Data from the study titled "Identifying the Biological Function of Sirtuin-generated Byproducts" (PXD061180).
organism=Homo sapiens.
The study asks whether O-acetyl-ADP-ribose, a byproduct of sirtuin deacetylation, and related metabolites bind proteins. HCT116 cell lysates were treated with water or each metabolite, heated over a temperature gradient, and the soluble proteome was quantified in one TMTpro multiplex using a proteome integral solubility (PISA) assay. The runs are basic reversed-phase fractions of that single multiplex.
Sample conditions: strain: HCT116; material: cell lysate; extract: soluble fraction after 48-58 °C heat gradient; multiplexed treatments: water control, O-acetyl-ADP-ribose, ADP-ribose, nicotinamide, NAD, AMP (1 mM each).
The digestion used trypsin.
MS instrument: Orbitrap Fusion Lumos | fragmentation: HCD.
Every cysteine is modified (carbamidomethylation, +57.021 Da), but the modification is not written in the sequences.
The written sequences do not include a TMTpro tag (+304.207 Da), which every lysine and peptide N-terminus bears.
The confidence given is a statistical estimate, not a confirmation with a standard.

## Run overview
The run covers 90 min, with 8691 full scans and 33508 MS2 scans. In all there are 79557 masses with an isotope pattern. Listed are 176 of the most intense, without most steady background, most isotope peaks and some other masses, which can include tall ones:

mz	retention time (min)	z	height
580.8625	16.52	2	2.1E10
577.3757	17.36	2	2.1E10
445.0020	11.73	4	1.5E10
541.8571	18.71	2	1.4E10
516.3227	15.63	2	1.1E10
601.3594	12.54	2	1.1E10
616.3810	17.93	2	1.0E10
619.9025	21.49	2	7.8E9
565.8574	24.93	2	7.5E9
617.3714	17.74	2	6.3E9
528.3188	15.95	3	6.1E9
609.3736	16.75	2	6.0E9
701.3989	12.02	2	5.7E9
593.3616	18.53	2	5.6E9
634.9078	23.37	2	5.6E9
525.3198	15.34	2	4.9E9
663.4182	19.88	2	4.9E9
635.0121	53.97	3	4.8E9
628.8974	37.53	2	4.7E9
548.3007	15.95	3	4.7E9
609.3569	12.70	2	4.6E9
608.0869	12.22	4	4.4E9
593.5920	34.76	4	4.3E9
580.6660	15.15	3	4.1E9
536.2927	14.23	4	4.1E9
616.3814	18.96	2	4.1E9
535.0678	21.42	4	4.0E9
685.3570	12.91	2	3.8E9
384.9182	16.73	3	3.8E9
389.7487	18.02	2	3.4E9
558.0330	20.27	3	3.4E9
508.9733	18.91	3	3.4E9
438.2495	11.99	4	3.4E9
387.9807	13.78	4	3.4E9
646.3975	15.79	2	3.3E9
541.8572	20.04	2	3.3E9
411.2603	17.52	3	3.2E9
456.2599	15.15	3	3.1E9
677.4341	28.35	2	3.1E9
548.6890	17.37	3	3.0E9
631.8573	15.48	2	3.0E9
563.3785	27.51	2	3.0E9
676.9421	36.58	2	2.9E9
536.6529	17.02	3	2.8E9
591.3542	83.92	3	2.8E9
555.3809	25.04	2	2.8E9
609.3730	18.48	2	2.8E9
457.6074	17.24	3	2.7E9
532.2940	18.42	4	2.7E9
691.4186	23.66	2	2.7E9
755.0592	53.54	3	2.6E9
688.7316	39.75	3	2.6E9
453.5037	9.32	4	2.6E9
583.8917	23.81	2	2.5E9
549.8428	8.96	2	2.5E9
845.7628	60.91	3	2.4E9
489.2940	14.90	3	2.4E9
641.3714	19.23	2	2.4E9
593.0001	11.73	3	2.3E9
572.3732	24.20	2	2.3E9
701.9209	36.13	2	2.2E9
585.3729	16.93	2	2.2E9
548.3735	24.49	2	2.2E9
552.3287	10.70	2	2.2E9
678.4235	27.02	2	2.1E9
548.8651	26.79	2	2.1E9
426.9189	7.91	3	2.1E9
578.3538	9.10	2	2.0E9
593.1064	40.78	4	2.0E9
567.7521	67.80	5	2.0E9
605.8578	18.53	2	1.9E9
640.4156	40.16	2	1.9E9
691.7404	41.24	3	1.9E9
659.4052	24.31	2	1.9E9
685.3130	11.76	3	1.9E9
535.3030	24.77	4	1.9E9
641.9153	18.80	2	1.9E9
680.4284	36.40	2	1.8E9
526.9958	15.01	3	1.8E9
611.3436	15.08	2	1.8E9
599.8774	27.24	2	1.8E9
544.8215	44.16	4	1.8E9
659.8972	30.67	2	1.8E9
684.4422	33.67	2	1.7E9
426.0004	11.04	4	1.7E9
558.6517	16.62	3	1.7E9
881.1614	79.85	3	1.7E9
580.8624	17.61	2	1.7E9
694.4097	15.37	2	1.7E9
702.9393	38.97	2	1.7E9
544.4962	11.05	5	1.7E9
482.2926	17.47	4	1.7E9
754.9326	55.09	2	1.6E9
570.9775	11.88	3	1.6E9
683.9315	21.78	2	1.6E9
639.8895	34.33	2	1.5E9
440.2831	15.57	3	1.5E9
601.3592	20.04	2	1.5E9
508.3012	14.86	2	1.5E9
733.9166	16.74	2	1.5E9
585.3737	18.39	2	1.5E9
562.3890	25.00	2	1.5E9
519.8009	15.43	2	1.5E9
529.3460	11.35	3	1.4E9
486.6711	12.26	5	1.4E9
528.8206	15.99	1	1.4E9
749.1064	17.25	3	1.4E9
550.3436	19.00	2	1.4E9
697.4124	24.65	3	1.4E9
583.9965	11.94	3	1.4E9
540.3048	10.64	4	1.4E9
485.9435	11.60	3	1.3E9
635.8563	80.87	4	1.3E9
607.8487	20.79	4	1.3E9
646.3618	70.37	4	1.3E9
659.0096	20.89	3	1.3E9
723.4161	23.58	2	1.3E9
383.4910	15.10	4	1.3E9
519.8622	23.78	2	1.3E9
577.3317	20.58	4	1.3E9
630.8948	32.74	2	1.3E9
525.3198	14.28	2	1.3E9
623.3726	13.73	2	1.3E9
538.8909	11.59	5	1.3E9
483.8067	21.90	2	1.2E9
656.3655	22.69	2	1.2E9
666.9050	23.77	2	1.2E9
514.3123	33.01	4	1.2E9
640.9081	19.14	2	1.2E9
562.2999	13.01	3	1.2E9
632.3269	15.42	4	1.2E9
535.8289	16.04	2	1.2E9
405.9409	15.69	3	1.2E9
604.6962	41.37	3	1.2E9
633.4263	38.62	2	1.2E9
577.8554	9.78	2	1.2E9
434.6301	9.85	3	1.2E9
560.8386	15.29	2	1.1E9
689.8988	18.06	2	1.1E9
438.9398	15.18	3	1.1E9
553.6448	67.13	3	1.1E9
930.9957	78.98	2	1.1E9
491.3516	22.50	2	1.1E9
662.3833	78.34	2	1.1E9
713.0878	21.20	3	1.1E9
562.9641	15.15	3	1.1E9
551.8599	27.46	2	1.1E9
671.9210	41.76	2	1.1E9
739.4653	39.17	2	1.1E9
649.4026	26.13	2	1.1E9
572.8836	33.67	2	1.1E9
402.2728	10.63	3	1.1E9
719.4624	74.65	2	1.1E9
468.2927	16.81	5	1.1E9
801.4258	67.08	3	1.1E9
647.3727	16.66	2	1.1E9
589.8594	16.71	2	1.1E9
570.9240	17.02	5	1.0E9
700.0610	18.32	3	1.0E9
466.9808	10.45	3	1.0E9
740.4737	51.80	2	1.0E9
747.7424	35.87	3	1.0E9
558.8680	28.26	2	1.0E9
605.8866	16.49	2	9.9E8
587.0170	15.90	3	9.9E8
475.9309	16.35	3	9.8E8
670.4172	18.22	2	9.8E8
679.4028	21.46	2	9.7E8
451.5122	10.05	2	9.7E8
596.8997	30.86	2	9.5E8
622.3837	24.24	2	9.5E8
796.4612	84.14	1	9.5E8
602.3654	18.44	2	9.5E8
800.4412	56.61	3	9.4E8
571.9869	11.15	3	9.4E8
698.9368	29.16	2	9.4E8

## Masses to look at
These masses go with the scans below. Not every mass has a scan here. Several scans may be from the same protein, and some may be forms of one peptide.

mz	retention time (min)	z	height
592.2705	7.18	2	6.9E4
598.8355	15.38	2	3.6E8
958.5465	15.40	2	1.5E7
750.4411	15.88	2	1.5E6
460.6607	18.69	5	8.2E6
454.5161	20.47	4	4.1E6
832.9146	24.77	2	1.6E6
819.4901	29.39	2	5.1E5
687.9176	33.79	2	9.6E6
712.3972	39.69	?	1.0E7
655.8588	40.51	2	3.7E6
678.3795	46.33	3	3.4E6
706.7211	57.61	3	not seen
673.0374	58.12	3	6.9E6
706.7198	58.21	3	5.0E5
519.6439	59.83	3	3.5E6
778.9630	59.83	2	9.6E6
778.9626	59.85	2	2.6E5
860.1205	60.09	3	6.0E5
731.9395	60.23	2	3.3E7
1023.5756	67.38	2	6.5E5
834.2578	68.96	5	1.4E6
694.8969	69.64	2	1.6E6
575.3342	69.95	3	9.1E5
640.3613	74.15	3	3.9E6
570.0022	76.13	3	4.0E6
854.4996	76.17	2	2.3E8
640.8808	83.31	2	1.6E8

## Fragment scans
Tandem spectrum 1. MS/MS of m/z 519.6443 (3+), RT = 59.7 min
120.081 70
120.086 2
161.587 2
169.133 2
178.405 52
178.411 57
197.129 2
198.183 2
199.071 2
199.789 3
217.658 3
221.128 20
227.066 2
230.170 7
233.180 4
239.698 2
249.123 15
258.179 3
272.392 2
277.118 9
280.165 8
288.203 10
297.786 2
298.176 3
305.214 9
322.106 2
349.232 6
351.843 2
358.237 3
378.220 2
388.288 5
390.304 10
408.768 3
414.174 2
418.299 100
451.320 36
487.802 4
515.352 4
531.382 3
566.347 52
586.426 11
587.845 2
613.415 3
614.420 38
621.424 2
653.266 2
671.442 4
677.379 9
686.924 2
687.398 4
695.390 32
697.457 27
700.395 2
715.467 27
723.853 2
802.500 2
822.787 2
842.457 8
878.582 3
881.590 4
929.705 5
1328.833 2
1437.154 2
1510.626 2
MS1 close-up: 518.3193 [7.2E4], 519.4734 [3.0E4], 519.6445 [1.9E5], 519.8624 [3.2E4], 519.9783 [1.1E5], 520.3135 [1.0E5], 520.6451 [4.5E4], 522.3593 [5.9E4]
Annotated peaks:
451.320	y1
566.347	y2
695.390	y3
842.457	y4
418.299	b1
515.352	b2
614.420	b3
715.467	b4
677.379	y3-H2O
697.457	b4-H2O
390.304	a1
586.426	a3
169.133	int PV-CO
197.129	int PV
221.128	int TF-CO
249.123	int TF
277.118	int FE
280.165	int PVT-H2O
298.176	int PVT
120.081	imm. F
305.214	whole tag
Sequence: LPVTFEDK (99%)

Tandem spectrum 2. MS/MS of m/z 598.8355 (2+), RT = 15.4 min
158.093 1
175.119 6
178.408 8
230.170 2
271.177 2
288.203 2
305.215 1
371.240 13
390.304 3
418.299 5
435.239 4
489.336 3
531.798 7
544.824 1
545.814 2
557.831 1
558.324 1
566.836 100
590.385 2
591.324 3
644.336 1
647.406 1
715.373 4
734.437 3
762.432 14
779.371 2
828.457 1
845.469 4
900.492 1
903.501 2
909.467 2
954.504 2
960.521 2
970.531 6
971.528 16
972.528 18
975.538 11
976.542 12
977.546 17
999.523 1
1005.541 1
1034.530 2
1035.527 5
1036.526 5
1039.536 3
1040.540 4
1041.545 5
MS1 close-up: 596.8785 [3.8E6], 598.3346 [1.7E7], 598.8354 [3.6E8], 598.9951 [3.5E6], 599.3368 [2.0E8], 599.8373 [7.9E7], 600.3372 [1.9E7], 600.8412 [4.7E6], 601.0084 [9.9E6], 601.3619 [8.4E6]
Annotated peaks:
175.119	y1
288.203	y2
435.239	y3
779.371	y6
418.299	b1
762.432	b4
909.467	b5
158.093	y1-NH3
271.177	y2-NH3
371.240	y3-CH4SO
715.373	y6-CH4SO
845.469	b5-CH4SO
390.304	a1
734.437	a4
566.836	p-CH4SO(2+)
305.215	whole tag
Sequence: INETM(ox)LR (55%)

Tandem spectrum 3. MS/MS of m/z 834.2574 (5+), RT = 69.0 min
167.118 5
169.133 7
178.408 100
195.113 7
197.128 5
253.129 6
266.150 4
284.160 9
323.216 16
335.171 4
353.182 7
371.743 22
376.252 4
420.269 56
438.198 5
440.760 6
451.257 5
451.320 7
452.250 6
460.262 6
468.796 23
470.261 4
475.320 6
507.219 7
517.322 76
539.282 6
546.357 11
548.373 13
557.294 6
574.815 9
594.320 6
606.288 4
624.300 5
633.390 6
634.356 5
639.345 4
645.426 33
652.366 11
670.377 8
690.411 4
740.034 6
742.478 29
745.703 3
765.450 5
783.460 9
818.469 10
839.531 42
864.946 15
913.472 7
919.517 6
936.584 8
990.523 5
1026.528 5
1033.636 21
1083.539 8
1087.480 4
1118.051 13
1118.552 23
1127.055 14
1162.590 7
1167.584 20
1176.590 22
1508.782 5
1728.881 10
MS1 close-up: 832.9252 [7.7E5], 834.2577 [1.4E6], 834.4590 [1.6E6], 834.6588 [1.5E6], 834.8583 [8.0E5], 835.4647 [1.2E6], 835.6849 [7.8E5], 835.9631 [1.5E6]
Annotated peaks:
451.320	y1
548.373	y2
645.426	y3
323.216	y3(2+)
742.478	y4
371.743	y4(2+)
839.531	y5
420.269	y5(2+)
936.584	y6
468.796	y6(2+)
1033.636	y7
517.322	y7(2+)
376.252	b1
475.320	b2
546.357	b3
633.390	b4
690.411	b5
818.469	b6
919.517	b7
1728.881	b15
864.946	b15(2+)
913.472	b16(2+)
1083.539	b19(2+)
1127.055	b20(2+)
1176.590	b21(2+)
1118.051	b20-H2O(2+)
1118.552	b20-NH3(2+)
1167.584	b21-H2O(2+)
167.118	int PP-CO
169.133	int VP-CO
195.113	int PP
197.128	int VP
266.150	int SVP-H2O
284.160	int SVP
438.198	int DPPQ
470.261	int PVSSV
557.294	int PVSSVS
624.300	int PPQDSV
Sequence: AVASGQTQTGAVTHDPPQDSVPVSSVSLIPPPPPPK (99%)

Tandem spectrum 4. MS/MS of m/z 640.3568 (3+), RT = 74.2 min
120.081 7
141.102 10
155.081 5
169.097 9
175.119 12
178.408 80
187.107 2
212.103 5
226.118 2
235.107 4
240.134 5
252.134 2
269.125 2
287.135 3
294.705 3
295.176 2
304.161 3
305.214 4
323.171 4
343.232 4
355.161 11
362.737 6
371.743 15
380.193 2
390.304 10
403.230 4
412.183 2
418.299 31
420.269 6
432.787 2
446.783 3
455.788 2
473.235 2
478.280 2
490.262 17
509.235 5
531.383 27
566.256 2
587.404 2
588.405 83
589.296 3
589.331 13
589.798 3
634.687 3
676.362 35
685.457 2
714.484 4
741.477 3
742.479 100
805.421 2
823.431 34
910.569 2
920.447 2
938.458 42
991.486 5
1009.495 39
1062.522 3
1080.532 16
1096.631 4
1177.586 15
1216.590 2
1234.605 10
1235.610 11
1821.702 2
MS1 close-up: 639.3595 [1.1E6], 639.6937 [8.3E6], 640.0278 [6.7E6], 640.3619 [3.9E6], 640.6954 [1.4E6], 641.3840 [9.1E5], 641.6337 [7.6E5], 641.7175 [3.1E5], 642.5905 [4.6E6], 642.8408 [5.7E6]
Annotated peaks:
175.119	y1
304.161	y2
403.230	y3
490.262	y4
589.331	y5
676.362	y6
823.431	y7
938.458	y8
1009.495	y9
1080.532	y10
1177.586	y11
589.296	y11(2+)
1234.605	y12
418.299	b1
531.383	b2
588.405	b3
685.457	b4
742.479	b5
910.569	b7
1096.631	b9
287.135	y2-NH3
473.235	y4-NH3
805.421	y7-H2O
920.447	y8-H2O
991.486	y9-H2O
1062.522	y10-H2O
1216.590	y12-H2O
390.304	a1
714.484	a5
634.687	p-NH3(3+)
141.102	int PA-CO
155.081	int GP
169.097	int PA
187.107	int SV
212.103	int GPG
226.118	int GPA
235.107	int FS
240.134	int PAA
252.134	int PGP
323.171	int PGPA
355.161	int PAAD
509.235	int PGPAAD
120.081	imm. F
305.214	whole tag
589.798	y11(2+) 13C
1235.610	y12 13C
Sequence: LLGPGPAADFSVSVER (99%)

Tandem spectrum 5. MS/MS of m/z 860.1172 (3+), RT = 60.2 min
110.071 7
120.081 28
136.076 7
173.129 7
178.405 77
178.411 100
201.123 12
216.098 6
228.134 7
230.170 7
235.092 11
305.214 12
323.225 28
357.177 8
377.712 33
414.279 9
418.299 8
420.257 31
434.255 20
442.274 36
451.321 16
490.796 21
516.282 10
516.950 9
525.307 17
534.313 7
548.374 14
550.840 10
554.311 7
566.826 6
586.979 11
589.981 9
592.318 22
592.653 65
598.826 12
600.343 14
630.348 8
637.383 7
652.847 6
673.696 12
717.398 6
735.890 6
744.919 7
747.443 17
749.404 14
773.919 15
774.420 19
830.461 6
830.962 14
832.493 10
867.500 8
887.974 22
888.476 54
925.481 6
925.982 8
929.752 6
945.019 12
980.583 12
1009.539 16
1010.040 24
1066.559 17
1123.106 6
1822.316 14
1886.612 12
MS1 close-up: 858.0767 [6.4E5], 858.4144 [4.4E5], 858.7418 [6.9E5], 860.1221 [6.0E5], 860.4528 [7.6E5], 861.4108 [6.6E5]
Annotated peaks: no ion series assigned
Sequence: not identified

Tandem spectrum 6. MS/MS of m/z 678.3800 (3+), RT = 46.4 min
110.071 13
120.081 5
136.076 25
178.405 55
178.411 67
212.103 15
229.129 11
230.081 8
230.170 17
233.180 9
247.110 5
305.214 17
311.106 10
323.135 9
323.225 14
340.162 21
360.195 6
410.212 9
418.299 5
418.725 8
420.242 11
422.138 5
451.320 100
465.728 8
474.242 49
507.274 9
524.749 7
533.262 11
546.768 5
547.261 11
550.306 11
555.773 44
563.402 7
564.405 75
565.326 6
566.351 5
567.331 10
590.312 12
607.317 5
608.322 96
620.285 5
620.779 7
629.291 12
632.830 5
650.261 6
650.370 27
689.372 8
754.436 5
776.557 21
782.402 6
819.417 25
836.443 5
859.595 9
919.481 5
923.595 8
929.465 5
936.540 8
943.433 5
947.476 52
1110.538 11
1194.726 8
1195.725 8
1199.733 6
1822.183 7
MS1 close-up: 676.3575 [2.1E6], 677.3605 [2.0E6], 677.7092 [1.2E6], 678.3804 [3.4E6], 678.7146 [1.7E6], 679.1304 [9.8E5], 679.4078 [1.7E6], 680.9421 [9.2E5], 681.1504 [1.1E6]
Annotated peaks:
451.320	y1
564.405	y2
776.557	y4
923.595	y5
420.242	b1
507.274	b2
608.322	b3
819.417	b5
947.476	b6
1110.538	b7
859.595	y5-CH4SO
590.312	b3-H2O
929.465	b6-H2O
919.481	a6
212.103	int PN
247.110	int M(ox)V
311.106	int YM(ox)
340.162	int PNQ
360.195	int M(ox)VL
650.261	int PNQYM(ox)
136.076	imm. Y
305.214	whole tag
Sequence: DSTPNQYM(ox)VLIK (99%)

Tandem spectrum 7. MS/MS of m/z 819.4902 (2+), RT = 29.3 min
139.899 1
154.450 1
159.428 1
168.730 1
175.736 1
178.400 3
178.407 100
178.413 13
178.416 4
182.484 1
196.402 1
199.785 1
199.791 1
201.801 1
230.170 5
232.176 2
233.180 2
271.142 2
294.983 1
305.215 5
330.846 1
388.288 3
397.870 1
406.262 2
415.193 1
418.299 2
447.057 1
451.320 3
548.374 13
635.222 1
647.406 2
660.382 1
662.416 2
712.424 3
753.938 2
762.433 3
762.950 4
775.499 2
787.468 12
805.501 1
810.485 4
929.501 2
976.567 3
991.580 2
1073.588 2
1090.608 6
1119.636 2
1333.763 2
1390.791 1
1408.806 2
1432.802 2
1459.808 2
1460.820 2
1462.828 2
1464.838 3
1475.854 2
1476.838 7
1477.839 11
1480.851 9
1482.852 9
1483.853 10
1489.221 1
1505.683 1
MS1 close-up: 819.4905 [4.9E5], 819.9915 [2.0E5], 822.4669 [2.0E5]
Annotated peaks:
451.320	y1
548.374	y2
662.416	y3
775.499	y4
991.580	y6
1119.636	y7
406.262	b1
647.406	b3
762.433	b4
976.567	b6
1090.608	b7
1073.588	b7-NH3
810.485	p-H2O(2+)
305.215	whole tag
Sequence: TIQDTLNPK (99%)

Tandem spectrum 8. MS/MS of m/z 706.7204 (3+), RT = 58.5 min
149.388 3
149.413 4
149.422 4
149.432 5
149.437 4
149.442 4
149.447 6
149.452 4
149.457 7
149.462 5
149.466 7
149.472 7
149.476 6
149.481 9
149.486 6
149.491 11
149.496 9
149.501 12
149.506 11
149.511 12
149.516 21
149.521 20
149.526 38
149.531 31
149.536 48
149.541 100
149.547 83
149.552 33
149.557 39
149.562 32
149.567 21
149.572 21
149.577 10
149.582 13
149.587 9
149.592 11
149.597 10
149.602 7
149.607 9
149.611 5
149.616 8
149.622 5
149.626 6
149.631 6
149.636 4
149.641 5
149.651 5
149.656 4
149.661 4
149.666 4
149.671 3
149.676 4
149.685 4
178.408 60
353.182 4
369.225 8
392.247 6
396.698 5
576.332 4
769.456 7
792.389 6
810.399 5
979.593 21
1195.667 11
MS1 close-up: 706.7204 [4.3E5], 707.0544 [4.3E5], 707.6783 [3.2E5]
Annotated peaks:
369.225	y3
769.456	y7
979.593	y9
1195.667	y11
392.247	b1
576.332	b3
810.399	b5
792.389	b5-H2O
Sequence: SPSM(ox)SISEPISVTLPPR (90%)

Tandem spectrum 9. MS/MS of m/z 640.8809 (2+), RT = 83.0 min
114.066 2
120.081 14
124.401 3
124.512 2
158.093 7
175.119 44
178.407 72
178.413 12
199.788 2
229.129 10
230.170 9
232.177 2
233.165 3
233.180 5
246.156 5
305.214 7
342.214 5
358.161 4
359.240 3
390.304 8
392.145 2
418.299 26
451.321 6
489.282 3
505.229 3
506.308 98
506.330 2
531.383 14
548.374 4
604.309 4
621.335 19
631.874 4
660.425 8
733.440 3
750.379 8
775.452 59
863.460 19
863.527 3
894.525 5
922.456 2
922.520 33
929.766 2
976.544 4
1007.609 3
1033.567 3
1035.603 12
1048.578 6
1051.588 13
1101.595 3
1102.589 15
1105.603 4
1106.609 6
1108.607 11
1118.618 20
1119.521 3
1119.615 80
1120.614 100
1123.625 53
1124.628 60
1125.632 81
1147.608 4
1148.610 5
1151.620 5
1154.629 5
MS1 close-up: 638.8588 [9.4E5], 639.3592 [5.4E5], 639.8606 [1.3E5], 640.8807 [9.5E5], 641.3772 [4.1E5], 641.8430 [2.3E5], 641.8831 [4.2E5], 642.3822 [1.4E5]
Annotated peaks:
175.119	y1
246.156	y2
359.240	y3
506.308	y4
621.335	y5
750.379	y6
863.460	y7
418.299	b1
531.383	b2
660.425	b3
775.452	b4
922.520	b5
1035.603	b6
158.093	y1-NH3
229.129	y2-NH3
342.214	y3-NH3
489.282	y4-NH3
604.309	y5-NH3
390.304	a1
894.525	a5
1007.609	a6
631.874	p-H2O(2+)
358.161	int IED
392.145	int EDF
505.229	int IEDF
120.081	imm. F
305.214	whole tag
Sequence: LIEDFLAR (99%)

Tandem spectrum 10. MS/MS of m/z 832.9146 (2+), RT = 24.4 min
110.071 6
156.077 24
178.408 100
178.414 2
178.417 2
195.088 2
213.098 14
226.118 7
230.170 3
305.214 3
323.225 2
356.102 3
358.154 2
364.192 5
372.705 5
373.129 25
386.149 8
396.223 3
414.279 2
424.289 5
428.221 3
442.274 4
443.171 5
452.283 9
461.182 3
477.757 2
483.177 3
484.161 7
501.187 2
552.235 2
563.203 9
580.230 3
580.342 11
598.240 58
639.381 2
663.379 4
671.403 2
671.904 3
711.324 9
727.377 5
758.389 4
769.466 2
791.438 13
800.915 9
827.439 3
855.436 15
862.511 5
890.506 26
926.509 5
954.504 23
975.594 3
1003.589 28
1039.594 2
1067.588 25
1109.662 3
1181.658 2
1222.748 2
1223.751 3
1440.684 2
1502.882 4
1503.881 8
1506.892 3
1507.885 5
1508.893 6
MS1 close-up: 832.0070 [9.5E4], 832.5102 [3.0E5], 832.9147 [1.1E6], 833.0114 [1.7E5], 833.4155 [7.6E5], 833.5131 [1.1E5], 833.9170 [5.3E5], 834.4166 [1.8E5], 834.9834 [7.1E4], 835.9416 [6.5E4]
Annotated peaks:
156.077	y1
213.098	y2
373.129	y3
501.187	y4
598.240	y5
711.324	y6
452.283	b1
580.342	b2
727.377	b3
855.436	b4
954.504	b5
1067.588	b6
195.088	y2-H2O
483.177	y4-H2O
484.161	y4-NH3
663.379	b3-CH4SO
791.438	b4-CH4SO
890.506	b5-CH4SO
1003.589	b6-CH4SO
424.289	a1
827.439	a4
926.509	a5
1039.594	a6
800.915	p-CH4SO(2+)
226.118	int PQ
386.149	int PQC
443.171	int PQCG
110.071	imm. H
305.214	whole tag
Sequence: FQM(ox)QVLPQCGH (99%)

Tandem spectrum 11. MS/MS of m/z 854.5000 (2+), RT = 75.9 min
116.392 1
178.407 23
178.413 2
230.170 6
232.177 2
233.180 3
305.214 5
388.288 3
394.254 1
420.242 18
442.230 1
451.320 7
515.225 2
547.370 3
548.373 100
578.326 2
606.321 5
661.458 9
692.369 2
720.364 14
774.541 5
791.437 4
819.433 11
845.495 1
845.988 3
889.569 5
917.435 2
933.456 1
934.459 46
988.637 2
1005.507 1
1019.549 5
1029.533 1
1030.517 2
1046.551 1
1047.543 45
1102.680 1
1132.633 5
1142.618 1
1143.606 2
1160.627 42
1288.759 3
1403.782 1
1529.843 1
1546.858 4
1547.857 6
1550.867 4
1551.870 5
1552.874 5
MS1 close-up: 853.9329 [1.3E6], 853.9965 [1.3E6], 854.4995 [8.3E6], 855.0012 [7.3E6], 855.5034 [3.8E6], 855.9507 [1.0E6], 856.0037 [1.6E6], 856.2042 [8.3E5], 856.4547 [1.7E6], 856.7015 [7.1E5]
Annotated peaks:
451.320	y1
548.373	y2
661.458	y3
774.541	y4
889.569	y5
988.637	y6
1102.680	y7
1288.759	y8
420.242	b1
606.321	b2
720.364	b3
819.433	b4
934.459	b5
1047.543	b6
1160.627	b7
917.435	b5-NH3
1029.533	b6-H2O
1030.517	b6-NH3
1142.618	b7-H2O
1143.606	b7-NH3
578.326	a2
692.369	a3
791.437	a4
1019.549	a6
1132.633	a7
845.495	p-H2O(2+)
845.988	p-NH3(2+)
442.230	int NVDL
515.225	int WNVD
305.214	whole tag
Sequence: DWNVDLIPK (99%)

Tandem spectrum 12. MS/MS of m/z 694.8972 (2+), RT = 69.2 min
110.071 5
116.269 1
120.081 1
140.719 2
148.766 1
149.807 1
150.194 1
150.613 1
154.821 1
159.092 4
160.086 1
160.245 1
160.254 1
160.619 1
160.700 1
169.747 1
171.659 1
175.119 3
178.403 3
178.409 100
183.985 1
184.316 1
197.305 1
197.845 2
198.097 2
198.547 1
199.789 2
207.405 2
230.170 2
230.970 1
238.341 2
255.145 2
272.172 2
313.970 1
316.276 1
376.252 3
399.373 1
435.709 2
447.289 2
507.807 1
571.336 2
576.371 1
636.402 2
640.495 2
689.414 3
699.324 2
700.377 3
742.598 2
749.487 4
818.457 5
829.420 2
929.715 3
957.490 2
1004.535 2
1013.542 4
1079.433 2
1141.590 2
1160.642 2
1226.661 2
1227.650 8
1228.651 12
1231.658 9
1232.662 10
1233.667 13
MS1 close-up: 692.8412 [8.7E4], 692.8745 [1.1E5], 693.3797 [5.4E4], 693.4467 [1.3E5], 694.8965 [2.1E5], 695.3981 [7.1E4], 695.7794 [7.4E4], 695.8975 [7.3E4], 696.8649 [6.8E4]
Annotated peaks:
175.119	y1
272.172	y2
571.336	y4
700.377	y5
829.420	y6
1013.542	y8
376.252	b1
447.289	b2
689.414	b4
818.457	b5
1004.535	b6
255.145	y2-NH3
159.092	imm. W
Sequence: AALEEWLPR (90%)

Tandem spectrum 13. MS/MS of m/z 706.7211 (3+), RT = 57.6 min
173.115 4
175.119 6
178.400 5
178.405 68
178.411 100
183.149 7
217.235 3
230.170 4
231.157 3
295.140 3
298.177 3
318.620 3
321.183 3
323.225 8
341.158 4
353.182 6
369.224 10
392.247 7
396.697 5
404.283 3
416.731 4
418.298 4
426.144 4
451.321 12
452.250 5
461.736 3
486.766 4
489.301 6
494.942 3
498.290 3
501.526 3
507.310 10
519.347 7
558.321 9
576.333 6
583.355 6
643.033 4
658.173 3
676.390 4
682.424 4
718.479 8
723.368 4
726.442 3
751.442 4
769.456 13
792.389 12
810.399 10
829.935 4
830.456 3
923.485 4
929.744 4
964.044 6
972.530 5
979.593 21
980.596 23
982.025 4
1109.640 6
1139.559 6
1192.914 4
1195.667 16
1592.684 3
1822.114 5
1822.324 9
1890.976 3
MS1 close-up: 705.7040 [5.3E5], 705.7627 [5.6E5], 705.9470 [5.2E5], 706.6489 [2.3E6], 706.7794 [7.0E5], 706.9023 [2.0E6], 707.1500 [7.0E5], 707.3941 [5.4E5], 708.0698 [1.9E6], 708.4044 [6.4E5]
The same precursor as scan 8. The peaks in common include that scan's b1, b3, b5, y3, y7, y9 and y11.
Annotated peaks:
175.119	y1
369.224	y3
583.355	y5
682.424	y6
769.456	y7
979.593	y9
1195.667	y11
392.247	b1
489.301	b2
576.333	b3
723.368	b4
810.399	b5
923.485	b6
1139.559	b8
751.442	y7-H2O
558.321	b3-H2O
792.389	b5-H2O
298.177	int PIS
498.290	int PISVT
980.596	y9 13C
Sequence: SPSM(ox)SISEPISVTLPPR (99%)

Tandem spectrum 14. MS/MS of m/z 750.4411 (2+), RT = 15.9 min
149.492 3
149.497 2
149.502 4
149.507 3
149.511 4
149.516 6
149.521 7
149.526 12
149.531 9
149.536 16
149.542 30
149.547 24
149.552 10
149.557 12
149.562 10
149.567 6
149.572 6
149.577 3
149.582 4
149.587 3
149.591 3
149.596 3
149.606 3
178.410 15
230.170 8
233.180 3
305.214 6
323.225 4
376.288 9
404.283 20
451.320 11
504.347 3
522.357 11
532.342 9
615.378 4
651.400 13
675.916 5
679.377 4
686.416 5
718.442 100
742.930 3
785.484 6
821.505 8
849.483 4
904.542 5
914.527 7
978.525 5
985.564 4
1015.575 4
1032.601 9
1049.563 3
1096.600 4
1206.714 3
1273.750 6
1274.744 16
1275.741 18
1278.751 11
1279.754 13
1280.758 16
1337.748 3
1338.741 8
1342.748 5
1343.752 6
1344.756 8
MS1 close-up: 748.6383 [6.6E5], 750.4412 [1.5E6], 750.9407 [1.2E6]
Annotated peaks:
451.320	y1
522.357	y2
651.400	y3
821.505	y5
1096.600	y7
404.283	b1
532.342	b2
679.377	b3
849.483	b5
978.525	b6
1049.563	b7
904.542	y6-CH4SO
1032.601	y7-CH4SO
615.378	b3-CH4SO
686.416	b4-CH4SO
785.484	b5-CH4SO
914.527	b6-CH4SO
985.564	b7-CH4SO
376.288	a1
504.347	a2
718.442	p-CH4SO(2+)
305.214	whole tag
Sequence: VQM(ox)AVEAK (99%)

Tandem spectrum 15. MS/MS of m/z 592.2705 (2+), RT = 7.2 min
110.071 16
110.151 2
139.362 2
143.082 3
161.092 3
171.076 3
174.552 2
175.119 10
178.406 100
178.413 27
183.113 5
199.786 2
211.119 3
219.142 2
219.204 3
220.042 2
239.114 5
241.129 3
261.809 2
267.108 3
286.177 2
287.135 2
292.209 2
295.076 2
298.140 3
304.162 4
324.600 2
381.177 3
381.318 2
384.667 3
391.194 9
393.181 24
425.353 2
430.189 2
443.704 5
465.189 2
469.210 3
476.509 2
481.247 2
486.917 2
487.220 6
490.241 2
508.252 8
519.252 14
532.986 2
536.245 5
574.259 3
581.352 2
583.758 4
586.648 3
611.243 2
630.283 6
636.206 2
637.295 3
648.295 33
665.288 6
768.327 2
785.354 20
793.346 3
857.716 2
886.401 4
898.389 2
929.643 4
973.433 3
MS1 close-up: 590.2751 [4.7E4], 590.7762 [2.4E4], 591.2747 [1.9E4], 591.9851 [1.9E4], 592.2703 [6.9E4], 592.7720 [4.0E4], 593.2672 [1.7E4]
Annotated peaks: no ion series assigned
Sequence: no reliable match

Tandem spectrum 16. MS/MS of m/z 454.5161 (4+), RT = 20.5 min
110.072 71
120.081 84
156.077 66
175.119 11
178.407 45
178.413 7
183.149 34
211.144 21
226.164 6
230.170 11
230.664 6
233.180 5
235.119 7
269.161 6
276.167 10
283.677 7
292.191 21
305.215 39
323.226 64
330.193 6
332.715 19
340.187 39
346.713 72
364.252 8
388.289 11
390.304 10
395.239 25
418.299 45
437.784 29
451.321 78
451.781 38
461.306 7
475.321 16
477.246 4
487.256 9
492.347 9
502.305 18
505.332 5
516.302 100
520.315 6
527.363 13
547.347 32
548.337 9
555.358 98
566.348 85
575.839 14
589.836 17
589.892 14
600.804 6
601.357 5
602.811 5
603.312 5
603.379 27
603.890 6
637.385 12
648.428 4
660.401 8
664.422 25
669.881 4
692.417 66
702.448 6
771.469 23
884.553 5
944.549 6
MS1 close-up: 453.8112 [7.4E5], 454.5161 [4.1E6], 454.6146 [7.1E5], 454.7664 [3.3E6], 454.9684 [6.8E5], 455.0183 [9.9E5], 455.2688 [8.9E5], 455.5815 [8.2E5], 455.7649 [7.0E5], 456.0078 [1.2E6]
Annotated peaks:
451.321	y1
226.164	y1(2+)
566.348	y2
283.677	y2(2+)
637.385	y3
418.299	b1
555.358	b2
692.417	b3
346.713	b3(2+)
395.239	b4(2+)
451.781	b5(2+)
516.302	b6(2+)
589.836	b7(2+)
548.337	y2-H2O
390.304	a1
527.363	a2
664.422	a3
183.149	int PL-CO
211.144	int PL
235.119	int HP
340.187	int PLE
477.246	int HPLE
487.256	int PLEF
110.072	imm. H
120.081	imm. F
305.215	whole tag
Sequence: LHHPLEFADK (99%)

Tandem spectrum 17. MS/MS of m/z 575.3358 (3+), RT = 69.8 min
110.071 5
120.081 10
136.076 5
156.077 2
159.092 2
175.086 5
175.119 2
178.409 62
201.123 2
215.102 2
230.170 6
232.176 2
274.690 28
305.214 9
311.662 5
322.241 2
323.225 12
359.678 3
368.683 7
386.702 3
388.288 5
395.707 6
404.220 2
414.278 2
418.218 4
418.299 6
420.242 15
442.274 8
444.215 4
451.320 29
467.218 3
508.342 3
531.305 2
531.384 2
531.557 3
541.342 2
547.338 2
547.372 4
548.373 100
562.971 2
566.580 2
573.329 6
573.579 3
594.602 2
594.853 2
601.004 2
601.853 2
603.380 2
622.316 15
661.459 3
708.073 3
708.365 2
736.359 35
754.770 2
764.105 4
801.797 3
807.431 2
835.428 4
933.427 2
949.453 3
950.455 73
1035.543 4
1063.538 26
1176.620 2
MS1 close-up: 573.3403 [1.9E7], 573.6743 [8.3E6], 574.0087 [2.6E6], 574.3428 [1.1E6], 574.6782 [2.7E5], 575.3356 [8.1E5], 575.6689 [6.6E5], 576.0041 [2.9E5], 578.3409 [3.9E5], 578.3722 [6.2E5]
Compared with scan 11, the neutral mass is about 16.00 Da heavier. Shared peaks include scan 11's b1, y1, y2 and y3. Shifted by that mass: that scan's b2 to 622.316, b3 to 736.359, b4 to 835.428, b5 to 950.455, b6 to 1063.538.
Annotated peaks:
451.320	y1
548.373	y2
274.690	y2(2+)
661.459	y3
420.242	b1
622.316	b2
736.359	b3
835.428	b4
950.455	b5
1063.538	b6
1176.620	b7
933.427	b5-NH3
708.365	a3
807.431	a4
1035.543	a6
215.102	int VD
159.092	imm. W
305.214	whole tag
Sequence: DW(ox)NVDLIPK (90%)

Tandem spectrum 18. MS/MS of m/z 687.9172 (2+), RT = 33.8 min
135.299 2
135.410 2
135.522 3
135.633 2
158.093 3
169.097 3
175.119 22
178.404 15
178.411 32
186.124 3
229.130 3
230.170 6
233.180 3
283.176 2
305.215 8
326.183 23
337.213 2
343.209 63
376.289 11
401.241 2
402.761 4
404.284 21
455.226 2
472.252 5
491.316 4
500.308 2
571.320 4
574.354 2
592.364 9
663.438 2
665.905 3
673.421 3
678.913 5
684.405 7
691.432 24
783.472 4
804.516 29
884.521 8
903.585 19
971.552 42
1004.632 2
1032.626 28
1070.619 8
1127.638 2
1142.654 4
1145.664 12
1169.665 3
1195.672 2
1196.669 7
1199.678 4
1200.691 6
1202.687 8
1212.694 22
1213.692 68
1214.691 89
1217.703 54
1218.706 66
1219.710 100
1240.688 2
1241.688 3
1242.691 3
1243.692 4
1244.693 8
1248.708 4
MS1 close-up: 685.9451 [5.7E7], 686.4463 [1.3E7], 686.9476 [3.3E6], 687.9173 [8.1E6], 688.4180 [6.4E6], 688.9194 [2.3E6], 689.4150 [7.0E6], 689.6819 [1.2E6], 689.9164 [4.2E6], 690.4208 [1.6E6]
Annotated peaks:
175.119	y1
343.209	y3
472.252	y4
571.320	y5
684.405	y6
783.472	y7
884.521	y8
971.552	y9
404.284	b1
491.316	b2
592.364	b3
691.432	b4
804.516	b5
903.585	b6
1032.626	b7
158.093	y1-NH3
229.130	y2-NH3
326.183	y3-NH3
455.226	y4-NH3
574.354	b3-H2O
673.421	b4-H2O
376.289	a1
663.438	a4
1004.632	a7
678.913	p-H2O(2+)
401.241	int STVL
305.215	whole tag
Sequence: VSTVLVEPAR (99%)

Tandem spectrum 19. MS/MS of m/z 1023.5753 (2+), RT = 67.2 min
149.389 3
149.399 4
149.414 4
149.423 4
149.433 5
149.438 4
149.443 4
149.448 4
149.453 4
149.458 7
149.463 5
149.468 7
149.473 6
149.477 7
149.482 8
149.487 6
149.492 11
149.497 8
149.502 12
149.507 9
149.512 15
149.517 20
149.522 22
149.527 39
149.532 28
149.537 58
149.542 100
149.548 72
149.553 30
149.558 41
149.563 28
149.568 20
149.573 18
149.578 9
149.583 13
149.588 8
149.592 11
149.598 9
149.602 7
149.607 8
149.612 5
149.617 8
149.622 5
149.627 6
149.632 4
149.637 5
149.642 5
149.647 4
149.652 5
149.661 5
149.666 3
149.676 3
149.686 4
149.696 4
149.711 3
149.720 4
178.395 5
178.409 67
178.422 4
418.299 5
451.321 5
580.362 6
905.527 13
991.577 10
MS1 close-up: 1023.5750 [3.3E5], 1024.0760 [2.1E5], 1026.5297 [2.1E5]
Annotated peaks:
451.321	y1
580.362	y2
905.527	y5
418.299	b1
991.577	p-CH4SO(2+)
Sequence: IGAM(ox)LAYTPLDEK (55%)

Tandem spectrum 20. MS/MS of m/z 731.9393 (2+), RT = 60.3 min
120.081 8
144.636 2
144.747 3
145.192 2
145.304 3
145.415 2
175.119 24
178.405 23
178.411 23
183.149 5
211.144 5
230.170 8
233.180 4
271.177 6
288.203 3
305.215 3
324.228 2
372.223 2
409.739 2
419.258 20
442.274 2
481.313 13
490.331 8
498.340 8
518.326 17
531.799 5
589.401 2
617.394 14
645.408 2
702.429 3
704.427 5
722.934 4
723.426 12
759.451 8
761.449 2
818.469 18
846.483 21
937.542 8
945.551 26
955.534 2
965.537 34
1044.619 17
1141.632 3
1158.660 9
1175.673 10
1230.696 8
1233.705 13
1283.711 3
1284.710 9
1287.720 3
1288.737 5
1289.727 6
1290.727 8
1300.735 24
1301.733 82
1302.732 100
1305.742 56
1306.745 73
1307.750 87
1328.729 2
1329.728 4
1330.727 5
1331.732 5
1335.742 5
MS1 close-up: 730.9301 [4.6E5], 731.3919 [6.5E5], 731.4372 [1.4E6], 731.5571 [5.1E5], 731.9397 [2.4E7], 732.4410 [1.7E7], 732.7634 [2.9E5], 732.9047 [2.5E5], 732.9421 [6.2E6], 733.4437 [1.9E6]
Annotated peaks:
175.119	y1
288.203	y2
498.340	y4
645.408	y5
702.429	y6
759.451	y7
846.483	y8
945.551	y9
1044.619	y10
419.258	b1
518.326	b2
617.394	b3
704.427	b4
761.449	b5
818.469	b6
965.537	b7
1175.673	b9
271.177	y2-NH3
481.313	y4-NH3
490.331	a2
589.401	a3
937.542	a7
722.934	p-H2O(2+)
723.426	p-NH3(2+)
324.228	int PII
120.081	imm. F
305.215	whole tag
Sequence: NVVSGGFPIIR (99%)

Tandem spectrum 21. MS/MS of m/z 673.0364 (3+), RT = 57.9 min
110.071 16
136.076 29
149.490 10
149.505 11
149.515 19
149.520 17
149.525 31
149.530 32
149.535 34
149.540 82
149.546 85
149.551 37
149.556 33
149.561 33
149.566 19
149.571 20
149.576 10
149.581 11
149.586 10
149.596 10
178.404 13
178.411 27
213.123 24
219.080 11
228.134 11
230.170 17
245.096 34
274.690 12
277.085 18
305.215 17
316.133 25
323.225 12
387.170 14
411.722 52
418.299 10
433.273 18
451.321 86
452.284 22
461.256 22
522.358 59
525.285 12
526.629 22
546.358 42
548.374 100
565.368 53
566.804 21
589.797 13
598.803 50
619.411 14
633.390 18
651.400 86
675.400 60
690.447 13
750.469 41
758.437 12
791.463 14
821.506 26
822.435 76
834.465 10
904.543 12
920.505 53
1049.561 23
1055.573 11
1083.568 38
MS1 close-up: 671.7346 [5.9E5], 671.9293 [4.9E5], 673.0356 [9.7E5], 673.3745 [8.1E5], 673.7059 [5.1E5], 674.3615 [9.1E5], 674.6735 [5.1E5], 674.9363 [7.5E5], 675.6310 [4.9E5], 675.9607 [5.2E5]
Relative to scan 14, the neutral mass is about 517.22 Da heavier. The peaks in common include that scan's y1, y2, y3 and y5. Shifted by that mass: scan 14's b2 to 1049.561 (b7 here).
Annotated peaks:
451.321	y1
522.358	y2
651.400	y3
750.469	y4
821.506	y5
433.273	b2
546.358	b3
675.400	b4
822.435	b5
1049.561	b7
633.390	y3-H2O
904.543	y6-CH4SO
758.437	b5-CH4SO
305.215	whole tag
Sequence: GALEM(ox)VQM(ox)AVEAK (99%)

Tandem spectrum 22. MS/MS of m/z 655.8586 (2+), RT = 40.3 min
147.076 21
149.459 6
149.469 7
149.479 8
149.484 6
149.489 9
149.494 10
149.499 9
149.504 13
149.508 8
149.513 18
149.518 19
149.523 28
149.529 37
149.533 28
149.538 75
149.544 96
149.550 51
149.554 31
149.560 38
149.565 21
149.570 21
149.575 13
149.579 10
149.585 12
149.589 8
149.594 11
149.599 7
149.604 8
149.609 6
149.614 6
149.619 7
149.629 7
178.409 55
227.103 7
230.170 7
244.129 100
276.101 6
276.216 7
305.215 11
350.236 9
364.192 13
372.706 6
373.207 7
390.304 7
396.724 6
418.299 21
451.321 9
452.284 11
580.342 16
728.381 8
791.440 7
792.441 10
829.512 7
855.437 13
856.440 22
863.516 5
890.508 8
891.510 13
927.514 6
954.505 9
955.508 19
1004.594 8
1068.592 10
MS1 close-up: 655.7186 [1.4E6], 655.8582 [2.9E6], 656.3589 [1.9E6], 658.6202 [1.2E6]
Against scan 10, the neutral mass is about 354.11 Da lighter. The peaks in common include scan 10's b1, b2, b4 and b5. Moved by the same mass: that scan's y4 to 147.076 (y1 here), y5 to 244.129 (y2 here).
Annotated peaks:
147.076	y1
244.129	y2
452.284	b1
580.342	b2
855.437	b4
954.505	b5
227.103	y2-NH3
791.440	b4-CH4SO
890.508	b5-CH4SO
305.215	whole tag
Sequence: FQM(ox)QVLPQ (99%)

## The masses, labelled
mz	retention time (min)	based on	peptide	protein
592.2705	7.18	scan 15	unknown	-
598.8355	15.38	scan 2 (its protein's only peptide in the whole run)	INETM(ox)LR (uncertain)	SMO, if the peptide is right (rests on one peptide)
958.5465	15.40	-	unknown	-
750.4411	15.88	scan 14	VQM(ox)AVEAK	TRAPPC3
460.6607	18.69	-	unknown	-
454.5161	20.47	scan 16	LHHPLEFADK	ARHGAP32
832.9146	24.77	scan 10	FQM(ox)QVLPQCGH	PPME1
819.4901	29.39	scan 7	TIQDTLNPK	ITSN1 (or a close relative)
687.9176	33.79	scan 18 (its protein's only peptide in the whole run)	VSTVLVEPAR	FBXO30 (rests on one peptide)
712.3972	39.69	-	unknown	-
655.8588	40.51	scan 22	FQM(ox)QVLPQ	PPME1
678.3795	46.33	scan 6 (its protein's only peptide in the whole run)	DSTPNQYM(ox)VLIK	BRAP (rests on one peptide)
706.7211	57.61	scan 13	SPSM(ox)SISEPISVTLPPR	ARHGAP32
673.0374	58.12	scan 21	GALEM(ox)VQM(ox)AVEAK	TRAPPC3
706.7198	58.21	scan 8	SPSM(ox)SISEPISVTLPPR	ARHGAP32
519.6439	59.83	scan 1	LPVTFEDK	ITSN1 (or a close relative)
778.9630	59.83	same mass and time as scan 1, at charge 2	LPVTFEDK	ITSN1 (or a close relative)
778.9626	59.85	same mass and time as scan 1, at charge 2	LPVTFEDK	ITSN1 (or a close relative)
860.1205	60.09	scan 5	unknown	-
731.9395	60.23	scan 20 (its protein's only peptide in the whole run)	NVVSGGFPIIR	FBXO3 (rests on one peptide)
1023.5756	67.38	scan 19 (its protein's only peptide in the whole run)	IGAM(ox)LAYTPLDEK (uncertain)	MORF4L1 (or a close relative), if the peptide is right (rests on one peptide)
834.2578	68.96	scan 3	AVASGQTQTGAVTHDPPQDSVPVSSVSLIPPPPPPK	ARHGAP32
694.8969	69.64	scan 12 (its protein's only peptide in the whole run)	AALEEWLPR	NTHL1 (rests on one peptide)
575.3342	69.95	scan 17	DW(ox)NVDLIPK	GDI2 (or a close relative)
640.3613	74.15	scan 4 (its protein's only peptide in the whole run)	LLGPGPAADFSVSVER	NAGLU (rests on one peptide)
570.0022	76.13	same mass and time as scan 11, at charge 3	DWNVDLIPK	GDI2 (or a close relative)
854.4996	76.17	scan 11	DWNVDLIPK	GDI2 (or a close relative)
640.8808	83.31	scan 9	LIEDFLAR	TRAPPC3

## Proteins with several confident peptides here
- Scans 1 and 7: 2 peptides of Intersectin-1 (ITSN1, Q15811). These scans cover residues 346-353 and 1634-1642 of its 1721 residues. Each could also come from a close relative.
- Scans 3, 8, 13 and 16: 3 peptides of Rho GTPase-activating protein 32 (ARHGAP32, A7KAX9). These scans cover residues 902-918, 1002-1037 and 1224-1233 of its 2087 residues.
- Scans 9, 14 and 21: 3 peptides of Trafficking protein particle complex subunit 3 (TRAPPC3, O43617). These scans cover residues 55-62 and 137-149 of its 180 residues.
- Scans 10 and 22: 2 peptides of Protein phosphatase methylesterase 1 (PPME1, Q9Y570). These scans cover residues 339-349 of its 386 residues.